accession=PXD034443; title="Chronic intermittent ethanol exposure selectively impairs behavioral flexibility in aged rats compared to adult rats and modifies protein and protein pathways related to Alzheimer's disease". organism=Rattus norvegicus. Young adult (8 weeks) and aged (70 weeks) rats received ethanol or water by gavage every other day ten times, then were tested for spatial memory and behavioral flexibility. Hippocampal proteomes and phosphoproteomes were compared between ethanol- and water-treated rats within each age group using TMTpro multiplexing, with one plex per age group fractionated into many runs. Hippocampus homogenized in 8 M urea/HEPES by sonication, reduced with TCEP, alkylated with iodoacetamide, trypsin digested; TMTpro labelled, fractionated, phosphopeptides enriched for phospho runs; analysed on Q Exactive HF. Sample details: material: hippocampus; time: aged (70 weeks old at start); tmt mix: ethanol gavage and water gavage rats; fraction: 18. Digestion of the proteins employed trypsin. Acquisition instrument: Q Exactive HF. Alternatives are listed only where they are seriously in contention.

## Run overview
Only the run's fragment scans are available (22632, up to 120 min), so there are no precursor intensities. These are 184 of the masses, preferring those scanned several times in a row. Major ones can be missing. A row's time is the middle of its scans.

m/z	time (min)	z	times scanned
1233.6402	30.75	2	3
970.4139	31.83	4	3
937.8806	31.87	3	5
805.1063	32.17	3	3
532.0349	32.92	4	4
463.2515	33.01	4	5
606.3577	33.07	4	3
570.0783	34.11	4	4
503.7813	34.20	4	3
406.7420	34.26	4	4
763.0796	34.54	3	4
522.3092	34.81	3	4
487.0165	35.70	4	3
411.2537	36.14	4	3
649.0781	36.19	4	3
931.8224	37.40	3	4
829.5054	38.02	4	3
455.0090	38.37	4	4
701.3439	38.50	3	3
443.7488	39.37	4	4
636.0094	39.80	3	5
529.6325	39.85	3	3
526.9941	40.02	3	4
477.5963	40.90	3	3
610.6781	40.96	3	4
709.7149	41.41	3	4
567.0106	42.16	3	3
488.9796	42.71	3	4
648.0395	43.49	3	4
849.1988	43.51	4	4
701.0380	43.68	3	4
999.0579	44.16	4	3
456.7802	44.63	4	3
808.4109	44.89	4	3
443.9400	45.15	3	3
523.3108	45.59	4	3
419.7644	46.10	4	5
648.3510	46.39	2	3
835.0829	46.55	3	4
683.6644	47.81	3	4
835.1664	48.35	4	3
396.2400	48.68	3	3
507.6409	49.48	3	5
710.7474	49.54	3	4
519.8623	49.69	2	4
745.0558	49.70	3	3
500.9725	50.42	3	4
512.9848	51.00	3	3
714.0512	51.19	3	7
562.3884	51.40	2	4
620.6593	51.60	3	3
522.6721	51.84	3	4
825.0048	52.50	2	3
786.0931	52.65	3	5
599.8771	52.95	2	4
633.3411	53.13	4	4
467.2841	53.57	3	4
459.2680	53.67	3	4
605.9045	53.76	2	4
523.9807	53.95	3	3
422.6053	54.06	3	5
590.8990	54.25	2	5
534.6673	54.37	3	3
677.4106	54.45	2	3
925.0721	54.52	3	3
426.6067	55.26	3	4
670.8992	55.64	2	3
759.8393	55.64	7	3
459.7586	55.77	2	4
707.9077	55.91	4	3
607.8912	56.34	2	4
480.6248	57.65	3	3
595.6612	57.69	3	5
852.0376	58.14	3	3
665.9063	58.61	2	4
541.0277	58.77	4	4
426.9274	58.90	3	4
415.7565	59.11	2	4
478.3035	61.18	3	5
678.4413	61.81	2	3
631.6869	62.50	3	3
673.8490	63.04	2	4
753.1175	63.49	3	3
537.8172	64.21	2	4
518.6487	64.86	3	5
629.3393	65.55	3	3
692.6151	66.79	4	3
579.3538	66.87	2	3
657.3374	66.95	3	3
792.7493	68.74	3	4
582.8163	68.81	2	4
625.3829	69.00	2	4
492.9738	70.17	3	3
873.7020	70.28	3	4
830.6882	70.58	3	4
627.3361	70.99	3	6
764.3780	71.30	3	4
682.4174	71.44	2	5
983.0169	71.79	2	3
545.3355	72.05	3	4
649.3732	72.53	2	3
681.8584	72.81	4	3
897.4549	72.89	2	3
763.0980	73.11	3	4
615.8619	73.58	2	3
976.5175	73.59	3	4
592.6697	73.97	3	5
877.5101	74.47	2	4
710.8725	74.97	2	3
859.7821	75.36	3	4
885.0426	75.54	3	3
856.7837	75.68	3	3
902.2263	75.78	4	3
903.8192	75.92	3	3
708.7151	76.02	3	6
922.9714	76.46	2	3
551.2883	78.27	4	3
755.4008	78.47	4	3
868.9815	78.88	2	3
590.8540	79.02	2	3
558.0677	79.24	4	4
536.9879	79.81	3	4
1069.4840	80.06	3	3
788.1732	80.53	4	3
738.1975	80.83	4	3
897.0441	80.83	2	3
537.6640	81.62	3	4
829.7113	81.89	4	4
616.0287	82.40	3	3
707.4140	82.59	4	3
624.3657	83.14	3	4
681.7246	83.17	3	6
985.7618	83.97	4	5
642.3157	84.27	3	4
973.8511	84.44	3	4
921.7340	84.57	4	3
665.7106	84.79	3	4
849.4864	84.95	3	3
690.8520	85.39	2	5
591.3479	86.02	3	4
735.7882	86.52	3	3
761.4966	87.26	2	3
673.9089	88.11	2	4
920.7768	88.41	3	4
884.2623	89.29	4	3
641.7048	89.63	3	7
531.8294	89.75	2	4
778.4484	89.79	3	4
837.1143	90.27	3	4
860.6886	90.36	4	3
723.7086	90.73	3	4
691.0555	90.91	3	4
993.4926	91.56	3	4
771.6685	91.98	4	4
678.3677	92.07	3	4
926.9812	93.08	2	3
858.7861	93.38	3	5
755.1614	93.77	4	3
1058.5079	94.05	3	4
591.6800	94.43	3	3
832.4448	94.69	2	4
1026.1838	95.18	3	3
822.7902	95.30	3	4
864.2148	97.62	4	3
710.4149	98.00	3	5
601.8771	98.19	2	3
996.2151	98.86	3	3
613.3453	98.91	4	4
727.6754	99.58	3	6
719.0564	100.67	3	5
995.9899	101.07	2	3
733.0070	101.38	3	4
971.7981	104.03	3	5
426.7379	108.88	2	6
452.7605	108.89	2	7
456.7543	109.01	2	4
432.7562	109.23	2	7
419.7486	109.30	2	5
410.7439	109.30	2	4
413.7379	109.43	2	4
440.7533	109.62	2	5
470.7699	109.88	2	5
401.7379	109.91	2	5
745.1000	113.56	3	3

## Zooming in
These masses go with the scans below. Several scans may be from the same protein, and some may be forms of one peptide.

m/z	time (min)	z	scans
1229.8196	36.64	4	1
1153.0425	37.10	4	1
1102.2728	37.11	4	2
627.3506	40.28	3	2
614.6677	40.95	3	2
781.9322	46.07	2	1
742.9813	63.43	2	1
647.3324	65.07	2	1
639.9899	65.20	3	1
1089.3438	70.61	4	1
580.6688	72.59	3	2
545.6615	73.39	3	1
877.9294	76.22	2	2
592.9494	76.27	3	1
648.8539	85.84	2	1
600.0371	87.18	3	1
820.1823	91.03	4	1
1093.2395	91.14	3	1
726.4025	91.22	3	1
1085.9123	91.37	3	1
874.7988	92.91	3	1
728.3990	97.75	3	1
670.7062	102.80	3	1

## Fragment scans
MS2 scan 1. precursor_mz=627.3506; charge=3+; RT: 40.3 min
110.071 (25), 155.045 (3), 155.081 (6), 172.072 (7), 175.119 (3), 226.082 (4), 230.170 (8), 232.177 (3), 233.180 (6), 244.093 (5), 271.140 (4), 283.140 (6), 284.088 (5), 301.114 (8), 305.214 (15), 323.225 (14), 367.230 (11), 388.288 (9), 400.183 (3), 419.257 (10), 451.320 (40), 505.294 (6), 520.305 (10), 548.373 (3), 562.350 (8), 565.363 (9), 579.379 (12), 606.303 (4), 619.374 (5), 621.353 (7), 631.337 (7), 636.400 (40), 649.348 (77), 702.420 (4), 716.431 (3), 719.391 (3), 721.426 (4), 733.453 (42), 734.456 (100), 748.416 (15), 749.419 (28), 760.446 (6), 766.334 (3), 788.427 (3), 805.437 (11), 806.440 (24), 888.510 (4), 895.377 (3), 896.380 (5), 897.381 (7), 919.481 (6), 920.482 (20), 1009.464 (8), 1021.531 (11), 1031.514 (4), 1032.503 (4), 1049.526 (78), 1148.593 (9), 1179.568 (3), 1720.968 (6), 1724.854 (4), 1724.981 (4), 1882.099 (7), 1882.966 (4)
Leading candidate: (+304.21)-NTEVGNEVPGQK(+304.21) (99%)
From: protein-tyrosine-phosphatase (Ptprj, A0A0G2JXZ9)
Explained peaks: 451.320 y1, 579.379 y2, 636.400 y3, 733.453 y4, 367.230 y4 2+, 419.257 b1, 520.305 b2, 649.348 b3, 748.416 b4, 805.437 b5, 919.481 b6, 562.350 y2-NH3, 619.374 y3-NH3, 716.431 y4-NH3, 631.337 b3-H2O, 621.353 parent-H2O 3+, 271.140 int. VGN, 283.140 int. PGQ, 301.114 int. GNE, 400.183 int. EVGN, 305.214 tag ion

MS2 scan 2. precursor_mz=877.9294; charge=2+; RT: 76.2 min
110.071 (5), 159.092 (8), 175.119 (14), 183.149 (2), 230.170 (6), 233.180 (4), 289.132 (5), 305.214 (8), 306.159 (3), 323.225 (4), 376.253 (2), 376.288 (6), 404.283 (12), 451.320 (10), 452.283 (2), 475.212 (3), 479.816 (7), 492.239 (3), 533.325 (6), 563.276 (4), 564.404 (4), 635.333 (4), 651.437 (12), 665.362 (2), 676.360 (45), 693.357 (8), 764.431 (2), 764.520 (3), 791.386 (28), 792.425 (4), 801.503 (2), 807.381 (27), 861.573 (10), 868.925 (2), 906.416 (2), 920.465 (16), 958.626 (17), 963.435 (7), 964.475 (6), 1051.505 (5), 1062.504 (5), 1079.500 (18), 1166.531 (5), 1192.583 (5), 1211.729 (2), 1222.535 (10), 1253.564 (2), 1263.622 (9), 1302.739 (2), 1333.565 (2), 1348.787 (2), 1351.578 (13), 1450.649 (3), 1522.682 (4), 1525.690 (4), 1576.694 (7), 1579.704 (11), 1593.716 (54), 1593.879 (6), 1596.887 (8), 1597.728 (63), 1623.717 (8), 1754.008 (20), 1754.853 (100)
Leading candidate: (+304.21)-VEC(+57.02)VGDDIAWMR (99%)
From: Phosphoenolpyruvate carboxykinase [GTP], mitochondrial (Pck2, F1LQJ7)
Explained peaks: 175.119 y1, 306.159 y2, 492.239 y3, 563.276 y4, 676.360 y5, 791.386 y6, 906.416 y7, 963.435 y8, 1062.504 y9, 1222.535 y10, 1351.578 y11, 404.283 b1, 533.325 b2, 693.357 b3, 792.425 b4, 964.475 b6, 1079.500 b7, 1192.583 b8, 1263.622 b9, 289.132 y2-NH3, 475.212 y3-NH3, 1333.565 y11-H2O, 376.288 a1, 665.362 a3, 764.431 a4, 868.925 parent-H2O 2+, 1754.853 parent, 159.092 immonium W, 305.214 tag ion
Looks chimeric with: (+304.21)-AGSDGDIMDSSTETPPISIK(+304.21) (3+), giving 451.320 y1, 564.404 y2, 635.333 b4, 651.437 y3, 764.520 y4, 807.381 b6, 861.573 y5, 920.465 b7, 958.626 y6, 1051.505 b8, 1166.531 b9, 1253.564 b10

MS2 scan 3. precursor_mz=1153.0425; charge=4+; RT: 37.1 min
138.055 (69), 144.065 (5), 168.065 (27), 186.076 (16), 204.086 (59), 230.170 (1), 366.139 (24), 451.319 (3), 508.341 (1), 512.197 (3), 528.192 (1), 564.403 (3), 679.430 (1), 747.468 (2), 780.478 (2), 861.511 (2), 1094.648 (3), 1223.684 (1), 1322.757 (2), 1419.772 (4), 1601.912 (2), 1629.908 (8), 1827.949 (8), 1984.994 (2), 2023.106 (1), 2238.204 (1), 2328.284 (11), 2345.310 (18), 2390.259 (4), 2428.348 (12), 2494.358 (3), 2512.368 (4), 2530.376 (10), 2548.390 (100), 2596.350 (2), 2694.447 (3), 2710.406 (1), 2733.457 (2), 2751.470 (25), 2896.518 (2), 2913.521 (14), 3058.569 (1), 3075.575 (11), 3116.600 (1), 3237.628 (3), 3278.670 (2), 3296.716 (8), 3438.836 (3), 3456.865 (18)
Leading candidate: (+304.21)-NQK(+304.21)DEVNETDLK(+304.21) carrying about 2264 Da of N-glycan of unsettled composition (90%)
From: Amino acid transporter heavy chain SLC3A2 (Slc3a2, Q794F9)
Explained peaks: 451.319 y1, 564.403 y2, 679.430 y3, 780.478 y4, 1094.648 b4, 1223.684 b5, 1322.757 b6, 1419.772 b7-NH3, 138.055 HexNAc fragment oxonium, 144.065 HexNAc fragment oxonium, 168.065 HexNAc-2H2O oxonium, 186.076 HexNAc-H2O oxonium, 204.086 HexNAc oxonium, 366.139 HexHexNAc oxonium, 512.197 HexHexNAcFuc oxonium, 528.192 Hex2HexNAc oxonium, 2345.310 Y0, 2548.390 Y1, 2694.447 Y1+Fuc, 2751.470 Y2, 2913.521 Y3, 3075.575 Y4, 3237.628 Y5

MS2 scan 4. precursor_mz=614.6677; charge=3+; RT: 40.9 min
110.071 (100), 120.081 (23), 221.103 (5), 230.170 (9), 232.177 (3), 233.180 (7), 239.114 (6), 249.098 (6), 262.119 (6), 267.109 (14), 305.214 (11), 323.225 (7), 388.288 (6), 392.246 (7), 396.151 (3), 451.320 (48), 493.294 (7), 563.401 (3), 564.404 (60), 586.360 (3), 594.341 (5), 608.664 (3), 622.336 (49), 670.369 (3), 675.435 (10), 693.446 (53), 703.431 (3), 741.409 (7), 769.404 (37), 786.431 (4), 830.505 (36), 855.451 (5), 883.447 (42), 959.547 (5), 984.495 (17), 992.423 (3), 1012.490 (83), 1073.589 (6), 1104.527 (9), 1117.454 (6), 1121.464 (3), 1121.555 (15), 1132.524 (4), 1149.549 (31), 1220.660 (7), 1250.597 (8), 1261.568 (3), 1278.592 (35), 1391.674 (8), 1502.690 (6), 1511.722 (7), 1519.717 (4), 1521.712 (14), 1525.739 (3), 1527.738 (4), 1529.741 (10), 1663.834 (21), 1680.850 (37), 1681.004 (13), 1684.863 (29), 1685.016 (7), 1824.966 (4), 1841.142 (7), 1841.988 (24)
Leading candidate: (+304.21)-STEFNEHELK(+304.21) (99%)
From: Visinin-like protein 1 (Vsnl1, P62762)
Explained peaks: 451.320 y1, 564.404 y2, 693.446 y3, 830.505 y4, 959.547 y5, 1073.589 y6, 1220.660 y7, 392.246 b1, 493.294 b2, 622.336 b3, 769.404 b4, 883.447 b5, 1012.490 b6, 1149.549 b7, 1278.592 b8, 1391.674 b9, 675.435 y3-H2O, 1132.524 b7-NH3, 1261.568 b8-NH3, 594.341 a3, 741.409 a4, 855.451 a5, 984.495 a6, 1121.555 a7, 1250.597 a8, 608.664 parent-H2O 3+, 1841.988 parent, 239.114 int. EH-CO, 249.098 int. EH-H2O, 262.119 int. FN, 267.109 int. EH, 396.151 int. EHE, 110.071 immonium H, 120.081 immonium F, 305.214 tag ion

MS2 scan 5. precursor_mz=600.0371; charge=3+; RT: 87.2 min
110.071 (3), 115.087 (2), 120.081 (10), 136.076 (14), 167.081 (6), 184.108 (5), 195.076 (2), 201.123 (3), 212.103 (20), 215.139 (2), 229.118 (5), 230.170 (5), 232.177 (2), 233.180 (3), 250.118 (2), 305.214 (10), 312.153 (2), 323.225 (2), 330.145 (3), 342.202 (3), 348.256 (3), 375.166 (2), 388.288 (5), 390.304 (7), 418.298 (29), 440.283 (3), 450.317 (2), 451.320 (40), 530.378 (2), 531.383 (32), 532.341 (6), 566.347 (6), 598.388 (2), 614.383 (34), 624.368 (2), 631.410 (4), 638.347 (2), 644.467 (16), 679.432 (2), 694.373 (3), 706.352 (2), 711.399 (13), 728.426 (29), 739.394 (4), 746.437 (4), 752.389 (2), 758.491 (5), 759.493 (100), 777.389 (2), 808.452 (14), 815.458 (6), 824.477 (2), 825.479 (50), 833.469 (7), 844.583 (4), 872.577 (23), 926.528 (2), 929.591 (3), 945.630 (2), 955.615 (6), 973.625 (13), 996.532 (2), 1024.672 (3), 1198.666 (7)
Leading candidate: (+304.21)-IILDLTPNYK(+304.21) (99%)
From: Amino acid transporter heavy chain SLC3A2 (Slc3a2, Q794F9)
Explained peaks: 451.320 y1, 614.383 y2, 728.426 y3, 825.479 y4, 926.528 y5, 418.298 b1, 531.383 b2, 644.467 b3, 759.493 b4, 872.577 b5, 973.625 b6, 711.399 y3-NH3, 808.452 y4-NH3, 955.615 b6-H2O, 390.304 a1, 844.583 a5, 945.630 a6, 184.108 int. PN-CO, 201.123 int. LD-CO, 212.103 int. PN, 215.139 int. LT, 229.118 int. LD, 342.202 int. ILD, 375.166 int. PNY, 136.076 immonium Y, 305.214 tag ion

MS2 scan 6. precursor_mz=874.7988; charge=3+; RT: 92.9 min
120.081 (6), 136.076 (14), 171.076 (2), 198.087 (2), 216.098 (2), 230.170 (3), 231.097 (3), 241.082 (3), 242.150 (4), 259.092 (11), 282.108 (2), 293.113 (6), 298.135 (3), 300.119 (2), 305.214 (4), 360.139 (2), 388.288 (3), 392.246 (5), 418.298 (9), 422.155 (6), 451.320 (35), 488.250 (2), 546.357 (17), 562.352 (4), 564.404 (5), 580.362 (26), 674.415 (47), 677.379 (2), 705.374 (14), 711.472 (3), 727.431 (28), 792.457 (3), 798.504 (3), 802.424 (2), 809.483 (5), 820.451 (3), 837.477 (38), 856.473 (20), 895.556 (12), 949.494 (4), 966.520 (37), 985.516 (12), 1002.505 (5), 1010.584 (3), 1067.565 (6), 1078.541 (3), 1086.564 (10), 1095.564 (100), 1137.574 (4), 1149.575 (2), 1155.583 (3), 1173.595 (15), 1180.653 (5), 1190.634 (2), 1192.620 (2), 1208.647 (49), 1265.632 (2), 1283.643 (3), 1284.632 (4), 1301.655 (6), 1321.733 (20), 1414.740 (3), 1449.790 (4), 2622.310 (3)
Leading candidate: (+304.21)-LQQYEEIIQSTEEFEK(+304.21) (99%)
From: Centromere/kinetochore protein zw10 homolog (Zw10, Q4V8C2)
Explained peaks: 451.320 y1, 580.362 y2, 727.431 y3, 856.473 y4, 985.516 y5, 1086.564 y6, 1173.595 y7, 1301.655 y8, 1414.740 y9, 418.298 b1, 546.357 b2, 674.415 b3, 837.477 b4, 966.520 b5, 1095.564 b6, 1208.647 b7, 1321.733 b8, 1449.790 b9, 562.352 y2-H2O, 1155.583 y7-H2O, 1283.643 y8-H2O, 1284.632 y8-NH3, 820.451 b4-NH3, 949.494 b5-NH3, 1078.541 b6-NH3, 1190.634 b7-H2O, 809.483 a4, 1067.565 a6, 1180.653 a7, 198.087 int. QS-H2O, 216.098 int. QS, 231.097 int. TE, 241.082 int. EE-H2O, 242.150 int. IQ, 259.092 int. EE, 293.113 int. YE, 360.139 int. TEE, 422.155 int. YEE, 120.081 immonium F, 136.076 immonium Y, 305.214 tag ion

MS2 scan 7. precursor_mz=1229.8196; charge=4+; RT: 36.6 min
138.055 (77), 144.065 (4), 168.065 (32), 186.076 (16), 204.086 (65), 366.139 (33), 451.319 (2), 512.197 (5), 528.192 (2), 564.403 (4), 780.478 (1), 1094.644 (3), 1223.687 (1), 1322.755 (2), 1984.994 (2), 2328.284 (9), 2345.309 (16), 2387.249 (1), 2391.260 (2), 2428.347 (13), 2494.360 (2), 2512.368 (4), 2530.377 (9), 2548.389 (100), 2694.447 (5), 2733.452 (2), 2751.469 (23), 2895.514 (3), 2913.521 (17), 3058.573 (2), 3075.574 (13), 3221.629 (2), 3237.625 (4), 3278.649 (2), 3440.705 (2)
Leading candidate: (+304.21)-NQK(+304.21)DEVNETDLK(+304.21) carrying about 2571 Da of N-glycan of unsettled composition (90%)
From: Amino acid transporter heavy chain SLC3A2 (Slc3a2, Q794F9)
Explained peaks: 451.319 y1, 564.403 y2, 780.478 y4, 1094.644 b4, 1223.687 b5, 1322.755 b6, 138.055 HexNAc fragment oxonium, 144.065 HexNAc fragment oxonium, 168.065 HexNAc-2H2O oxonium, 186.076 HexNAc-H2O oxonium, 204.086 HexNAc oxonium, 366.139 HexHexNAc oxonium, 512.197 HexHexNAcFuc oxonium, 528.192 Hex2HexNAc oxonium, 2345.309 Y0, 2548.389 Y1, 2694.447 Y1+Fuc, 2751.469 Y2, 2913.521 Y3, 3075.574 Y4, 3237.625 Y5

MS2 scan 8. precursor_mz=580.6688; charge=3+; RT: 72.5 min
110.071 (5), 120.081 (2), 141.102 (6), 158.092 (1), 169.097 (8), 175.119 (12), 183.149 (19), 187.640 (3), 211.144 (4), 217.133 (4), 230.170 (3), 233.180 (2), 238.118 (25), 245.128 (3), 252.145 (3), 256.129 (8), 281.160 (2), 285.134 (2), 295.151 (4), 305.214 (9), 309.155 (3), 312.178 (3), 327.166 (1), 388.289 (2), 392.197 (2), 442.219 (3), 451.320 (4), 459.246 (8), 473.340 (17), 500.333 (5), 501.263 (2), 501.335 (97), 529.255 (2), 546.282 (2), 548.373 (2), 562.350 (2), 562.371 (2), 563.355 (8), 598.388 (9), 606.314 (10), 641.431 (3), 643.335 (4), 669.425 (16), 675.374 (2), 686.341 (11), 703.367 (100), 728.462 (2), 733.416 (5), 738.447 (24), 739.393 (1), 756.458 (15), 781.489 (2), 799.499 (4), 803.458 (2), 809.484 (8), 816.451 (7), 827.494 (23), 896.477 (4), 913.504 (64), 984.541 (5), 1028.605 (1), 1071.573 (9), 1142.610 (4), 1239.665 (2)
Leading candidate: (+304.21)-PVPASAPIPFFHR (99%)
From: Choline transporter-like protein 1 (Slc44a1, Q8VII6)
Explained peaks: 175.119 y1, 312.178 y2, 459.246 y3, 606.314 y4, 703.367 y5, 816.451 y6, 913.504 y7, 984.541 y8, 1071.573 y9, 1142.610 y10, 1239.665 y11, 501.335 b2, 598.388 b3, 669.425 b4, 756.458 b5, 827.494 b6, 158.092 y1-NH3, 295.151 y2-NH3, 442.219 y3-NH3, 686.341 y5-NH3, 896.477 y7-NH3, 738.447 b5-H2O, 809.484 b6-H2O, 473.340 a2, 641.431 a4, 728.462 a5, 799.499 a6, 141.102 int. PA-CO, 169.097 int. PA, 183.149 int. PI-CO, 211.144 int. PI, 217.133 int. PF-CO, 238.118 int. PAS-H2O, 245.128 int. PF, 256.129 int. PAS, 285.134 int. FH, 327.166 int. PASA, 392.197 int. PFF, 529.255 int. PFFH, 739.393 int. PIPFFH, 110.071 immonium H, 120.081 immonium F, 305.214 tag ion

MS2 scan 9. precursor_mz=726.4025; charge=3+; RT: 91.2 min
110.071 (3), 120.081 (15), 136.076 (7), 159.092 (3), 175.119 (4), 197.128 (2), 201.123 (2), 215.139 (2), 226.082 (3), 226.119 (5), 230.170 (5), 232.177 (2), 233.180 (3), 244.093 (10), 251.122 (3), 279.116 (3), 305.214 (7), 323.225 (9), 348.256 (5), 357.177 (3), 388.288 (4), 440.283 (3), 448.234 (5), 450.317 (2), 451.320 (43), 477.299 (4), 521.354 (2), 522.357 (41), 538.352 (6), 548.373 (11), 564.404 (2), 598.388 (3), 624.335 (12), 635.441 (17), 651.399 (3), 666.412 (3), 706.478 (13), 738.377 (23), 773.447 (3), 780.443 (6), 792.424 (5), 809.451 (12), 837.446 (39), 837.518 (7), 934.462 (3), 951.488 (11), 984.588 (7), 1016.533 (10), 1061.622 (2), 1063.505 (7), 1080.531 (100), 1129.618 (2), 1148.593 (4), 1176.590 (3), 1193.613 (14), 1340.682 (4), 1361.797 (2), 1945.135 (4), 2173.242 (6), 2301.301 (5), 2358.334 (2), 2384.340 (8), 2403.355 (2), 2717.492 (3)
Leading candidate: (+304.21)-TAM(+15.99)NVNEIFMAIAK(+304.21) (80%) or (+304.21)-TSMNVNEIFMAIAK(+304.21) (15%)
Different peptides fit this precursor.
From: small monomeric GTPase (Rab5c, F7ERX6), if the peptide is right
Explained peaks, taking the likeliest candidate: 451.320 y1, 522.357 y2, 635.441 y3, 706.478 y4, 837.518 y5, 984.588 y6, 477.299 b2, 624.335 b3, 738.377 b4, 837.446 b5, 951.488 b6, 1080.531 b7, 1193.613 b8, 1340.682 b9, 773.447 b5-CH4SO, 934.462 b6-NH3, 1016.533 b7-CH4SO, 1063.505 b7-NH3, 1129.618 b8-CH4SO, 1176.590 b8-NH3, 809.451 a5, 226.082 int. NE-H2O, 244.093 int. NE, 251.122 int. FM-CO, 279.116 int. FM, 357.177 int. NEI, 120.081 immonium F, 305.214 tag ion

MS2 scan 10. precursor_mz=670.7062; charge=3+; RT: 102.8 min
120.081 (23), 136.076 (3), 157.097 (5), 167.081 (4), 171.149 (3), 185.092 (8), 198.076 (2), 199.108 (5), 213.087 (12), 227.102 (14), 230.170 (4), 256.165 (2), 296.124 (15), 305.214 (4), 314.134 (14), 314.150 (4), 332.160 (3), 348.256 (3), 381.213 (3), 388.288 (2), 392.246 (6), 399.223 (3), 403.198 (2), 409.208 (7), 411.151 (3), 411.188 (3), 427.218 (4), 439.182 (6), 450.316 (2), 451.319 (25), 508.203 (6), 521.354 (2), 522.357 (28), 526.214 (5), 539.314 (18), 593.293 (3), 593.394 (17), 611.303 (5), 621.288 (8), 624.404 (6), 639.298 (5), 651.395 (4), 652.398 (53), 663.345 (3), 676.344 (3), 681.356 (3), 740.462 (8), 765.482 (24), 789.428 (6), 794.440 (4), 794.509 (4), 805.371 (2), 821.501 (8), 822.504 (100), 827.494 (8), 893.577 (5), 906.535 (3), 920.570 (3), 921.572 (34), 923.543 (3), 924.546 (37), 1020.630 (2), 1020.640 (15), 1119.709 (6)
Leading candidate: (+304.21)-AM(+15.99)GTLLNTVIAEMIGR (90%)
From: Centromere/kinetochore protein zw10 homolog (Zw10, Q4V8C2)
Explained peaks: 676.344 y6, 789.428 y7, 681.356 b4, 794.440 b5, 663.345 b4-H2O, 348.256 a1, 305.214 tag ion

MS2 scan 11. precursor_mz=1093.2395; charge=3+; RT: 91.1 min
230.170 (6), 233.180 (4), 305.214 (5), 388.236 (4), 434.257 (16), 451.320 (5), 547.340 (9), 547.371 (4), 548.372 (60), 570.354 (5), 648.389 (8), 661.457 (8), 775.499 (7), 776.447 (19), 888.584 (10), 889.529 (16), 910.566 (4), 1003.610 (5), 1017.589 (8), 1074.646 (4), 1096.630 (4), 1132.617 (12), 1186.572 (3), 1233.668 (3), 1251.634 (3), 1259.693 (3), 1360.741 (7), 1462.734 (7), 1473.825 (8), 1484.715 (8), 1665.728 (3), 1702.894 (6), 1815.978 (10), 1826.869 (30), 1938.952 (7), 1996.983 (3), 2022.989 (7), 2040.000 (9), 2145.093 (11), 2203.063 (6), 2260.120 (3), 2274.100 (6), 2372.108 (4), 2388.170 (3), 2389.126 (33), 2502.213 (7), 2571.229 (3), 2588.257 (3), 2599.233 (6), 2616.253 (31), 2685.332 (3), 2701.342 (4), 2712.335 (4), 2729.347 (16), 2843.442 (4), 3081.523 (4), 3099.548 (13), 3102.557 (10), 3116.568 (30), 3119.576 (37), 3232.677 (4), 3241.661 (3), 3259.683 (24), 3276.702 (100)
Leading candidate: none found

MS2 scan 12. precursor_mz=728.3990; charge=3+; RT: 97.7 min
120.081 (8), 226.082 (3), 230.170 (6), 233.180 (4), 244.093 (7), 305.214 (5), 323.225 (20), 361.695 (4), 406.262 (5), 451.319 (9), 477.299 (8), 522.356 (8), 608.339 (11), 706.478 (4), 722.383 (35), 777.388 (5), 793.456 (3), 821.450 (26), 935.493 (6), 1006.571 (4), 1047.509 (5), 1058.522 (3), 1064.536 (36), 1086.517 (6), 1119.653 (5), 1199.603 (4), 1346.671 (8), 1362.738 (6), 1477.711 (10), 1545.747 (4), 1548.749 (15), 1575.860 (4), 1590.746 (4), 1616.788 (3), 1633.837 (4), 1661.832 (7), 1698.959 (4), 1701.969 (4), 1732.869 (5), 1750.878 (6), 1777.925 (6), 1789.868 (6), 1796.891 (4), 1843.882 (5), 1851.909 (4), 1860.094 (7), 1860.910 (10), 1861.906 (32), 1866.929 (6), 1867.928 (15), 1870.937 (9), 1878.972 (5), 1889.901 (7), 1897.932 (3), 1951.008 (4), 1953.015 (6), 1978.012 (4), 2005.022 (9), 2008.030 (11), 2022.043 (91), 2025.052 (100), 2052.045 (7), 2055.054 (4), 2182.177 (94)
Leading candidate: (+304.21)-TAMNVNEIFMAIAK(+304.21) with a sodium ion in place of a proton (+21.982 Da) (unlocalised) (90%)
From: small monomeric GTPase (Rab5c, F7ERX6)
Explained peaks: 451.319 y1, 522.356 y2, 706.478 y4, 1362.738 y9, 1575.860 y11, 1777.925 y13, 406.262 b1, 477.299 b2, 608.339 b3, 722.383 b4, 821.450 b5, 935.493 b6, 1086.517 b7, 1199.603 b8, 1346.671 b9, 1477.711 b10, 1548.749 b11, 1661.832 b12, 1732.869 b13, 793.456 a5, 1058.522 a7, 1633.837 a12, 120.081 immonium F, 305.214 tag ion

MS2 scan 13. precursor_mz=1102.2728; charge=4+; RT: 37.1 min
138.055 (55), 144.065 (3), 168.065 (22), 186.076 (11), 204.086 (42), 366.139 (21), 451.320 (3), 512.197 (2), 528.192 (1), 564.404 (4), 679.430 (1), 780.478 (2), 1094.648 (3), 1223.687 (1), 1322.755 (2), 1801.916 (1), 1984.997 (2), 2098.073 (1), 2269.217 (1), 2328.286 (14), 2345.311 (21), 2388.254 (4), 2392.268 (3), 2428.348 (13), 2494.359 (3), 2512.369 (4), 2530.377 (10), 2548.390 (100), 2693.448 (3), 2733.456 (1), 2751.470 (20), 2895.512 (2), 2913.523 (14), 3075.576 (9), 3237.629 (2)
Leading candidate: (+304.21)-NQK(+304.21)DEVNETDLK(+304.21) carrying about 2061 Da of N-glycan of unsettled composition (90%)
From: Amino acid transporter heavy chain SLC3A2 (Slc3a2, Q794F9)
Explained peaks: 451.320 y1, 564.404 y2, 679.430 y3, 780.478 y4, 1094.648 b4, 1223.687 b5, 1322.755 b6, 138.055 HexNAc fragment oxonium, 144.065 HexNAc fragment oxonium, 168.065 HexNAc-2H2O oxonium, 186.076 HexNAc-H2O oxonium, 204.086 HexNAc oxonium, 366.139 HexHexNAc oxonium, 512.197 HexHexNAcFuc oxonium, 528.192 Hex2HexNAc oxonium, 2345.311 Y0, 2548.390 Y1, 2751.470 Y2, 2913.523 Y3, 3075.576 Y4, 3237.629 Y5

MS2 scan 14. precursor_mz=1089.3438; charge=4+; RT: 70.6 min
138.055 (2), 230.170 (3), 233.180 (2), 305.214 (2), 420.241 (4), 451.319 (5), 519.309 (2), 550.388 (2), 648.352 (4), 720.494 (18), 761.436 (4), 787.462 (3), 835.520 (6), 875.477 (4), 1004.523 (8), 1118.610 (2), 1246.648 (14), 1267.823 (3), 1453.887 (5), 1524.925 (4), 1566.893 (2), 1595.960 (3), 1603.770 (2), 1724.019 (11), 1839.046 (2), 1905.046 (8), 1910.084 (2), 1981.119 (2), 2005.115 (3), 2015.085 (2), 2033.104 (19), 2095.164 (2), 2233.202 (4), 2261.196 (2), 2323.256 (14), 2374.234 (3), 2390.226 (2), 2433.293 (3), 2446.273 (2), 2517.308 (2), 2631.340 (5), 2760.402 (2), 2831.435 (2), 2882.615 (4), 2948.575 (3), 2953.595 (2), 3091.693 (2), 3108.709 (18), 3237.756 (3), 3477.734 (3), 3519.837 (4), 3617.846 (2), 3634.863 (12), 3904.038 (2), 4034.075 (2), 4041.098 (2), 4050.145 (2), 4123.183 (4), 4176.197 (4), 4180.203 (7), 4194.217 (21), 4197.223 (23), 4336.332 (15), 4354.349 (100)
Leading candidate: (+304.21)-DVELNELEPEK(+304.21)QPMNAADGAAAGEK(+304.21)NGLVK(+304.21) (99%)
From: Amino acid transporter heavy chain SLC3A2 (Slc3a2, Q794F9)
Explained peaks: 451.319 y1, 550.388 y2, 720.494 y4, 2882.615 y20, 3108.709 y22, 3237.756 y23, 420.241 b1, 519.309 b2, 648.352 b3, 761.436 b4, 875.477 b5, 1004.523 b6, 1246.648 b8, 1905.046 b11, 2033.104 b12, 2261.196 b14, 2446.273 b16, 2517.308 b17, 2760.402 b20, 2831.435 b21, 3634.863 b26, 3904.038 b29, 2433.293 y19-NH3, 3091.693 y22-NH3, 2015.085 b12-H2O, 3617.846 b26-NH3, 2005.115 a12, 2233.202 a14, 4354.349 parent, 787.462 int. PEK(+304.21)Q, 305.214 tag ion

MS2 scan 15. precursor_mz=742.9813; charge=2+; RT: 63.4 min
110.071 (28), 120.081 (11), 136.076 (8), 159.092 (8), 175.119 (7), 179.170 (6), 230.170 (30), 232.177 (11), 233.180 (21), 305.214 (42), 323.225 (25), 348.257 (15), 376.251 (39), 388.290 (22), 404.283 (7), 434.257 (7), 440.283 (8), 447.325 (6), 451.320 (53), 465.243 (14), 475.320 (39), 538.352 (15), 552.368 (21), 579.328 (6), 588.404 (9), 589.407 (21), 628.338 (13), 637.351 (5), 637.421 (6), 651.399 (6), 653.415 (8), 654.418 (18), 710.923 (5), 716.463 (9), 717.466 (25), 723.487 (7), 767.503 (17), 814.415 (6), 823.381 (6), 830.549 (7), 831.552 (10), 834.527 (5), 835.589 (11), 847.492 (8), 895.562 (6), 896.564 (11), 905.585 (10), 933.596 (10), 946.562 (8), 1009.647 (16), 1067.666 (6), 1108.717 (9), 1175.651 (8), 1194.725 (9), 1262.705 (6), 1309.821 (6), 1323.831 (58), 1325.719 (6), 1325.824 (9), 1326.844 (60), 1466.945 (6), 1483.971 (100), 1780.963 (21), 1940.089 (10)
Leading candidate: (+304.21)-ITTTLVTK(+304.21) (85%)
From: Uncharacterized protein (Spata33, A6IZW5)
Explained peaks: 451.320 y1, 552.368 y2, 1067.666 y7, 834.527 b5, 933.596 b6, 305.214 tag ion

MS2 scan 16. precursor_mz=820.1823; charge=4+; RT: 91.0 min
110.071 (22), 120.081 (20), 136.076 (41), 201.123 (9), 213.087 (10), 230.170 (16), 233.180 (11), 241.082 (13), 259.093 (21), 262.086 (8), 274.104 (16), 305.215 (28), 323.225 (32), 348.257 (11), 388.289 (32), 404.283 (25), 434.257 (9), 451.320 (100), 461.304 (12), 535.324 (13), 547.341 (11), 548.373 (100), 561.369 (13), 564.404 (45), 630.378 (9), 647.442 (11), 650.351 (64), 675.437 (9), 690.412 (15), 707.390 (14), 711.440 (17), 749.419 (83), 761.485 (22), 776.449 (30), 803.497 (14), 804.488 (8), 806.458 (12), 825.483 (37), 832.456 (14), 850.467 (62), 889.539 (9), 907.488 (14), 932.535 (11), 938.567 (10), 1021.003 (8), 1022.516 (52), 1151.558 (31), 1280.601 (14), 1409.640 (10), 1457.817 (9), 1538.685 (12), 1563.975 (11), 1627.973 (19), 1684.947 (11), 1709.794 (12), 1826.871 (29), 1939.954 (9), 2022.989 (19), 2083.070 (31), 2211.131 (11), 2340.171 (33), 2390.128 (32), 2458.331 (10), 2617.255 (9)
Leading candidate: (+304.21)-EITQIQDTNDINDITYADLNLPK(+304.21) plus a sodium ion in place of a proton (+21.982 Da), site not determined (40%)
From: Tyrosine-protein phosphatase non-receptor type substrate 1 (Sirpa, P97710), if the peptide is right
Explained peaks: 451.320 y1, 548.373 y2, 434.257 b1, 547.341 b2, 776.449 b4, 889.539 b5, 1826.871 b13, 1939.954 b14, 2390.128 b18, 2617.255 b20, 630.378 b3-H2O, 2022.989 b15-H2O, 136.076 immonium Y, 305.215 tag ion

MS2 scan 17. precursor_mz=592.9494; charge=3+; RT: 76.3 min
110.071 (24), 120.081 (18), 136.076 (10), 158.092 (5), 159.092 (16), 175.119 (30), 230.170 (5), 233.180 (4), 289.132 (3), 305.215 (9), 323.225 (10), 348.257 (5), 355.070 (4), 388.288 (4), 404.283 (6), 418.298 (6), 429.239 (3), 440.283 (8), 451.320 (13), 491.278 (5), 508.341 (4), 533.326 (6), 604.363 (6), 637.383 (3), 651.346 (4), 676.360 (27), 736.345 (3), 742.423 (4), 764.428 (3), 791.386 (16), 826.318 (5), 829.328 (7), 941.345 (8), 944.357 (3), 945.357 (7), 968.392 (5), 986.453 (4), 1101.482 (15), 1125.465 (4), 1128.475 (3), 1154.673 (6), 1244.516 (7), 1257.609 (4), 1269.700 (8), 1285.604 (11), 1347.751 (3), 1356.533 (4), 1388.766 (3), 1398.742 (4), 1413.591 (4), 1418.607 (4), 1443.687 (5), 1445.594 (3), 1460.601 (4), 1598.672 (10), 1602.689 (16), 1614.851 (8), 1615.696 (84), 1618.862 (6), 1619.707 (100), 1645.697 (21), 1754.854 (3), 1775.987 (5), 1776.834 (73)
Relative to scan 2, the neutral mass is about 21.98 Da heavier. The peaks in common include scan 2's b1, b2, y1, y5 and y6. Shifted by that mass: scan 2's b6 to 986.453, b7 to 1101.482, b9 to 1285.604, y10 to 1244.516.
Leading candidate: (+304.21)-VEC(+57.02)VGDDIAWMR, carrying a sodium ion in place of a proton (+21.982 Da) at an undetermined site (90%)
From: Phosphoenolpyruvate carboxykinase [GTP], mitochondrial (Pck2, F1LQJ7)
Explained peaks: 175.119 y1, 676.360 y5, 791.386 y6, 1244.516 y10, 404.283 b1, 533.326 b2, 986.453 b6, 1101.482 b7, 1285.604 b9, 158.092 y1-NH3, 289.132 y2-NH3, 968.392 y8-NH3, 1356.533 y11-NH3, 1257.609 a9, 1776.834 parent, 159.092 immonium W, 305.215 tag ion

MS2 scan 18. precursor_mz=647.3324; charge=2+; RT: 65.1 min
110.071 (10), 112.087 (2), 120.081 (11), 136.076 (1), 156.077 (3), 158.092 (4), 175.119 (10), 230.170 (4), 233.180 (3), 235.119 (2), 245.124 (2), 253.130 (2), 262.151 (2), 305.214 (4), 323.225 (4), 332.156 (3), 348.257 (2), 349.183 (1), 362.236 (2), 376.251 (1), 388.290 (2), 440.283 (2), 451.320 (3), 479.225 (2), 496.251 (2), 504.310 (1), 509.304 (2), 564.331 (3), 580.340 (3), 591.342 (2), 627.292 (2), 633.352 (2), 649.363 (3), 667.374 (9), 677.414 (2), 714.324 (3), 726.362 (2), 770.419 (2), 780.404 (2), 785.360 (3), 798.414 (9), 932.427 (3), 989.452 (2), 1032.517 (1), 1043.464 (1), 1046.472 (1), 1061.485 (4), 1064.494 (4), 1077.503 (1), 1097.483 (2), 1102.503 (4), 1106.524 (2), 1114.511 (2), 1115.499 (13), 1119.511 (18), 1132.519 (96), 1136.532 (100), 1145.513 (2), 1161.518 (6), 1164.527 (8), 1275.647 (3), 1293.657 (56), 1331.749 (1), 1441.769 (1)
Leading candidate: (+304.21)-GFASMFSSR (99%)
From: Acyl-coenzyme A thioesterase 11 (Acot11, F1LX28)
Explained peaks: 175.119 y1, 262.151 y2, 349.183 y3, 496.251 y4, 627.292 y5, 714.324 y6, 785.360 y7, 932.427 y8, 362.236 b1, 509.304 b2, 580.340 b3, 667.374 b4, 798.414 b5, 1032.517 b7, 158.092 y1-NH3, 245.124 y2-NH3, 332.156 y3-NH3, 479.225 y4-NH3, 649.363 b4-H2O, 780.404 b5-H2O, 770.419 a5, 1293.657 parent, 112.087 immonium R-NH3, 120.081 immonium F, 305.214 tag ion

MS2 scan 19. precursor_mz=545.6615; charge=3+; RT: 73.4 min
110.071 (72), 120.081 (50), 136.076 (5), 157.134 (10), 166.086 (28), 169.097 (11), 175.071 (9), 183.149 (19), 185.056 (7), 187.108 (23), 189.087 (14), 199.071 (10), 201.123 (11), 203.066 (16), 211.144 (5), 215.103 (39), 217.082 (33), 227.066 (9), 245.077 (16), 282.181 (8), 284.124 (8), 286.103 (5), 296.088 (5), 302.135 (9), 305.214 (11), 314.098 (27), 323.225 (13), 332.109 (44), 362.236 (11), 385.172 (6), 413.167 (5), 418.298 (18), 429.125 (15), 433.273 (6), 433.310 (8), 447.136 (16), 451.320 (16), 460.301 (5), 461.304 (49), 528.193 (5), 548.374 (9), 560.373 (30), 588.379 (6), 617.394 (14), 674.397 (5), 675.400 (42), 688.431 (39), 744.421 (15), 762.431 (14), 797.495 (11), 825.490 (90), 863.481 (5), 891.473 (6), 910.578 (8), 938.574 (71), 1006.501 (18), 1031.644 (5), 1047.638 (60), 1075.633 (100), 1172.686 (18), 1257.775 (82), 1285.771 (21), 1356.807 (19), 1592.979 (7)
Leading candidate: (+304.21)-LQAAHLHPIAIF (99%)
From: Disks large homolog 4 (Dlg4, P31016)
Explained peaks: 166.086 y1, 418.298 b1, 617.394 b3, 688.431 b4, 825.490 b5, 938.574 b6, 1075.633 b7, 1172.686 b8, 1285.771 b9, 1356.807 b10, 797.495 a5, 910.578 a6, 1047.638 a7, 1257.775 a9, 282.181 int. PIA, 110.071 immonium H, 120.081 immonium F, 305.214 tag ion

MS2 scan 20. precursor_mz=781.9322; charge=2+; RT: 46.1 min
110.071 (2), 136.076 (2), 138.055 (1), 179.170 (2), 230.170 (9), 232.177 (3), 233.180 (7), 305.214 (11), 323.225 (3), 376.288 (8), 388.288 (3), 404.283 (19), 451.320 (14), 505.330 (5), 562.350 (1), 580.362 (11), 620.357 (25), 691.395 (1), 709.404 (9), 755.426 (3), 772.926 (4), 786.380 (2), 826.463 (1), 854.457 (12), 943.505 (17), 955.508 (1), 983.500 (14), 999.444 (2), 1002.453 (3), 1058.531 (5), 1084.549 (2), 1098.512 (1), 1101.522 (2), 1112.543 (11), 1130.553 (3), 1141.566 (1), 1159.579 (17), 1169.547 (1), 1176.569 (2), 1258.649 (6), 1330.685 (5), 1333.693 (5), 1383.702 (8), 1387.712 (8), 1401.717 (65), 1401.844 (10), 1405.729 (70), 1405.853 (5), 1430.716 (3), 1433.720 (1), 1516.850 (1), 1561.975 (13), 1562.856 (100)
Leading candidate: (+304.21)-VTDYAEEK(+304.21) (99%)
From: Huntingtin interacting protein K (Hypk, A0ABK0LRE4)
Explained peaks: 451.320 y1, 580.362 y2, 709.404 y3, 943.505 y5, 1058.531 y6, 1159.579 y7, 404.283 b1, 505.330 b2, 620.357 b3, 854.457 b5, 983.500 b6, 1112.543 b7, 562.350 y2-H2O, 691.395 y3-H2O, 1141.566 y7-H2O, 376.288 a1, 826.463 a5, 955.508 a6, 1084.549 a7, 772.926 parent-H2O 2+, 1562.856 parent, 136.076 immonium Y, 305.214 tag ion

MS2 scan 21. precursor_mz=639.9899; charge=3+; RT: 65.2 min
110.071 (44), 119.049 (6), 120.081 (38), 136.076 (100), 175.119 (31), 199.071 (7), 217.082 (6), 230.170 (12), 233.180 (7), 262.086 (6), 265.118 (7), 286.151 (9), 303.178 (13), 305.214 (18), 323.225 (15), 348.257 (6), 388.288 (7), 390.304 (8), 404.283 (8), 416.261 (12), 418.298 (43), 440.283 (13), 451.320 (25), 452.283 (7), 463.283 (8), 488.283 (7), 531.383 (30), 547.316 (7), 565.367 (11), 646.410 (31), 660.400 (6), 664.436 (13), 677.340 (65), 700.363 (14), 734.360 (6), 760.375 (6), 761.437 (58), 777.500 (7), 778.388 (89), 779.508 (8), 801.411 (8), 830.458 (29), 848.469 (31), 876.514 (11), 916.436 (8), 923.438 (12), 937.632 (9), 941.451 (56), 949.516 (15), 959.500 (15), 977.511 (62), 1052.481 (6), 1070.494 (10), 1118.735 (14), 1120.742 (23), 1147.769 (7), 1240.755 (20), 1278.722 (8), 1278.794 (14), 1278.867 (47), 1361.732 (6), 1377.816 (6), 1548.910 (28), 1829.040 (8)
Leading candidate: (+304.21)-LLDDSEYTC(+57.02)TIQR (99%)
From: FERM domain containing 5 (Frmd5, A0ABK0LPZ1)
Explained peaks: 175.119 y1, 303.178 y2, 416.261 y3, 677.340 y5, 778.388 y6, 941.451 y7, 1070.494 y8, 418.298 b1, 531.383 b2, 646.410 b3, 761.437 b4, 848.469 b5, 977.511 b6, 286.151 y2-NH3, 760.375 y6-H2O, 923.438 y7-H2O, 1052.481 y8-H2O, 830.458 b5-H2O, 959.500 b6-H2O, 390.304 a1, 949.516 a6, 199.071 int. SE-H2O, 217.082 int. SE, 262.086 int. TC(+57.02), 265.118 int. YT, 136.076 immonium Y, 305.214 tag ion

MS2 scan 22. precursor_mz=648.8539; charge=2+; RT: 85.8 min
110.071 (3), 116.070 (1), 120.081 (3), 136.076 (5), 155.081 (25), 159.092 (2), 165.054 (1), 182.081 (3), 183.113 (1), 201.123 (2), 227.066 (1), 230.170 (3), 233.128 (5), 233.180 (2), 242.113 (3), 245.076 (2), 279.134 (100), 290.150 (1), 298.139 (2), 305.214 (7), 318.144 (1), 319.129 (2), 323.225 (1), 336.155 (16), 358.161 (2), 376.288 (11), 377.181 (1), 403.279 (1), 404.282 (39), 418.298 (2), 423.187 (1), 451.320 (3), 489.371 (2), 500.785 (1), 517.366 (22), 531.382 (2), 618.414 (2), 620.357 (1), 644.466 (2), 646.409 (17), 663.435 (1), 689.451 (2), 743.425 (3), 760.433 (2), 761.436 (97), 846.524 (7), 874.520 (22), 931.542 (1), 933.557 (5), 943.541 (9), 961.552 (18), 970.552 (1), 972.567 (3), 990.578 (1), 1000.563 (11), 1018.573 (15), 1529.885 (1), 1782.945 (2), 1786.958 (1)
Leading candidate: (+304.21)-VIEDLSGPY (99%)
From: Disks large homolog 4 (Dlg4, P31016)
Explained peaks: 182.081 y1, 279.134 y2, 336.155 y3, 423.187 y4, 404.282 b1, 517.366 b2, 646.409 b3, 761.436 b4, 874.520 b5, 961.552 b6, 1018.573 b7, 318.144 y3-H2O, 743.425 b4-H2O, 943.541 b6-H2O, 1000.563 b7-H2O, 376.288 a1, 489.371 a2, 618.414 a3, 846.524 a5, 933.557 a6, 990.578 a7, 155.081 int. GP, 183.113 int. LS-H2O, 201.123 int. LS, 227.066 int. ED-H2O, 242.113 int. SGP, 245.076 int. ED, 358.161 int. IED, 136.076 immonium Y, 305.214 tag ion

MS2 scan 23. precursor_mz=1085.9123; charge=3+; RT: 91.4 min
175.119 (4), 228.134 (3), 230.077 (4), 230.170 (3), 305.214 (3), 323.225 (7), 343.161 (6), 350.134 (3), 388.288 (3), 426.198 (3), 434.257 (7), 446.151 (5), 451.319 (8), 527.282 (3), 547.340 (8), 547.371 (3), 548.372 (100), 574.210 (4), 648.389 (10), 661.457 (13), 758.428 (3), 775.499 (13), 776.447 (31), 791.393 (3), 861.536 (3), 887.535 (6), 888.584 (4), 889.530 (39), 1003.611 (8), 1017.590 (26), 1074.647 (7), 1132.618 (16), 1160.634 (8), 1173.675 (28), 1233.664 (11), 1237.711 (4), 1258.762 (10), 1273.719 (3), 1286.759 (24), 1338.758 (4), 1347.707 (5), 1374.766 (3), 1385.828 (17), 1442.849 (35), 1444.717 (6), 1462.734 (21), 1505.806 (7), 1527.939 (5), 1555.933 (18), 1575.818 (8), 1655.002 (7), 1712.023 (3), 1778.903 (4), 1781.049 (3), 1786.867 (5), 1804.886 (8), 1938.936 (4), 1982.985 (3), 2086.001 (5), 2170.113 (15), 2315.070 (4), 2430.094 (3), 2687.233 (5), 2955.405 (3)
Leading candidate: (+304.21)-EITQIQDTNDINDITYADLNLPK(+304.21) (99%)
From: Tyrosine-protein phosphatase non-receptor type substrate 1 (Sirpa, P97710)
Explained peaks: 451.319 y1, 548.372 y2, 661.457 y3, 775.499 y4, 888.584 y5, 1003.611 y6, 1074.647 y7, 1237.711 y8, 1338.758 y9, 434.257 b1, 547.340 b2, 648.389 b3, 776.447 b4, 889.530 b5, 1017.590 b6, 1132.618 b7, 1233.664 b8, 1347.707 b9, 1462.734 b10, 1575.818 b11, 1804.886 b13, 1444.717 b10-H2O, 1786.867 b13-H2O, 861.536 a5, 228.134 int. IN, 230.077 int. ND, 343.161 int. NDI, 350.134 int. YAD, 446.151 int. DTND, 305.214 tag ion

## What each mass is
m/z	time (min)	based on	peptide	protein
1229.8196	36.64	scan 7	(+304.21)-NQK(+304.21)DEVNETDLK(+304.21) with an N-glycan of about 2571 Da, composition not settled	Slc3a2
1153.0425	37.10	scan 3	(+304.21)-NQK(+304.21)DEVNETDLK(+304.21) plus an N-glycan near 2264 Da; its composition is open	Slc3a2
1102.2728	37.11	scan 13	(+304.21)-NQK(+304.21)DEVNETDLK(+304.21) carrying about 2061 Da of N-glycan of unsettled composition	Slc3a2
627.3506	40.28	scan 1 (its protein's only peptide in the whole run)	(+304.21)-NTEVGNEVPGQK(+304.21)	Ptprj (rests on one peptide)
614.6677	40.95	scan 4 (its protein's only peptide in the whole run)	(+304.21)-STEFNEHELK(+304.21)	Vsnl1 (rests on one peptide)
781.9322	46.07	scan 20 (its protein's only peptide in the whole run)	(+304.21)-VTDYAEEK(+304.21)	Hypk (rests on one peptide)
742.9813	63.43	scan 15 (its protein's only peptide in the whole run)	(+304.21)-ITTTLVTK(+304.21)	Spata33 (rests on one peptide)
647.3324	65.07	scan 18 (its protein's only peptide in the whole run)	(+304.21)-GFASMFSSR	Acot11 (rests on one peptide)
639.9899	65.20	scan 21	(+304.21)-LLDDSEYTC(+57.02)TIQR	Frmd5
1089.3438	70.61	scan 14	(+304.21)-DVELNELEPEK(+304.21)QPMNAADGAAAGEK(+304.21)NGLVK(+304.21)	Slc3a2
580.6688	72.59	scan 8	(+304.21)-PVPASAPIPFFHR	Slc44a1
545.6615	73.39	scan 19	(+304.21)-LQAAHLHPIAIF	Dlg4
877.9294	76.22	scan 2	(+304.21)-VEC(+57.02)VGDDIAWMR	Pck2
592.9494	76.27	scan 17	(+304.21)-VEC(+57.02)VGDDIAWMR and a sodium ion in place of a proton (+21.982 Da), position not fixed by the fragments	Pck2
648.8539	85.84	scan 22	(+304.21)-VIEDLSGPY	Dlg4
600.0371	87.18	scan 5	(+304.21)-IILDLTPNYK(+304.21)	Slc3a2
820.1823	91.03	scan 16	(+304.21)-EITQIQDTNDINDITYADLNLPK(+304.21), carrying a sodium ion in place of a proton (+21.982 Da) at an undetermined site (only a guess)	Sirpa, if the peptide is right
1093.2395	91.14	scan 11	unlabelled	-
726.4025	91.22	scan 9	(+304.21)-TAM(+15.99)NVNEIFMAIAK(+304.21) (uncertain)	Rab5c, if the peptide is right
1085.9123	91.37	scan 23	(+304.21)-EITQIQDTNDINDITYADLNLPK(+304.21)	Sirpa
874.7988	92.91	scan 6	(+304.21)-LQQYEEIIQSTEEFEK(+304.21)	Zw10
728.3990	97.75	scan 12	(+304.21)-TAMNVNEIFMAIAK(+304.21) with a sodium ion in place of a proton (+21.982 Da); the site is not settled	Rab5c
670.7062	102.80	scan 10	(+304.21)-AM(+15.99)GTLLNTVIAEMIGR	Zw10

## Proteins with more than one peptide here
- Scans 3, 5, 7, 13 and 14: 3 peptides of Amino acid transporter heavy chain SLC3A2 (Slc3a2, Q794F9). These scans cover residues 11-40, 160-171 and 197-206 of its 527 residues.
- Scans 6 and 10: 2 peptides of Centromere/kinetochore protein zw10 homolog (Zw10, Q4V8C2). These scans cover residues 357-372 and 650-665 of its 777 residues.
- Scans 19 and 22: 2 peptides of Disks large homolog 4 (Dlg4, P31016). These scans cover residues 638-649 and 707-715 of its 724 residues.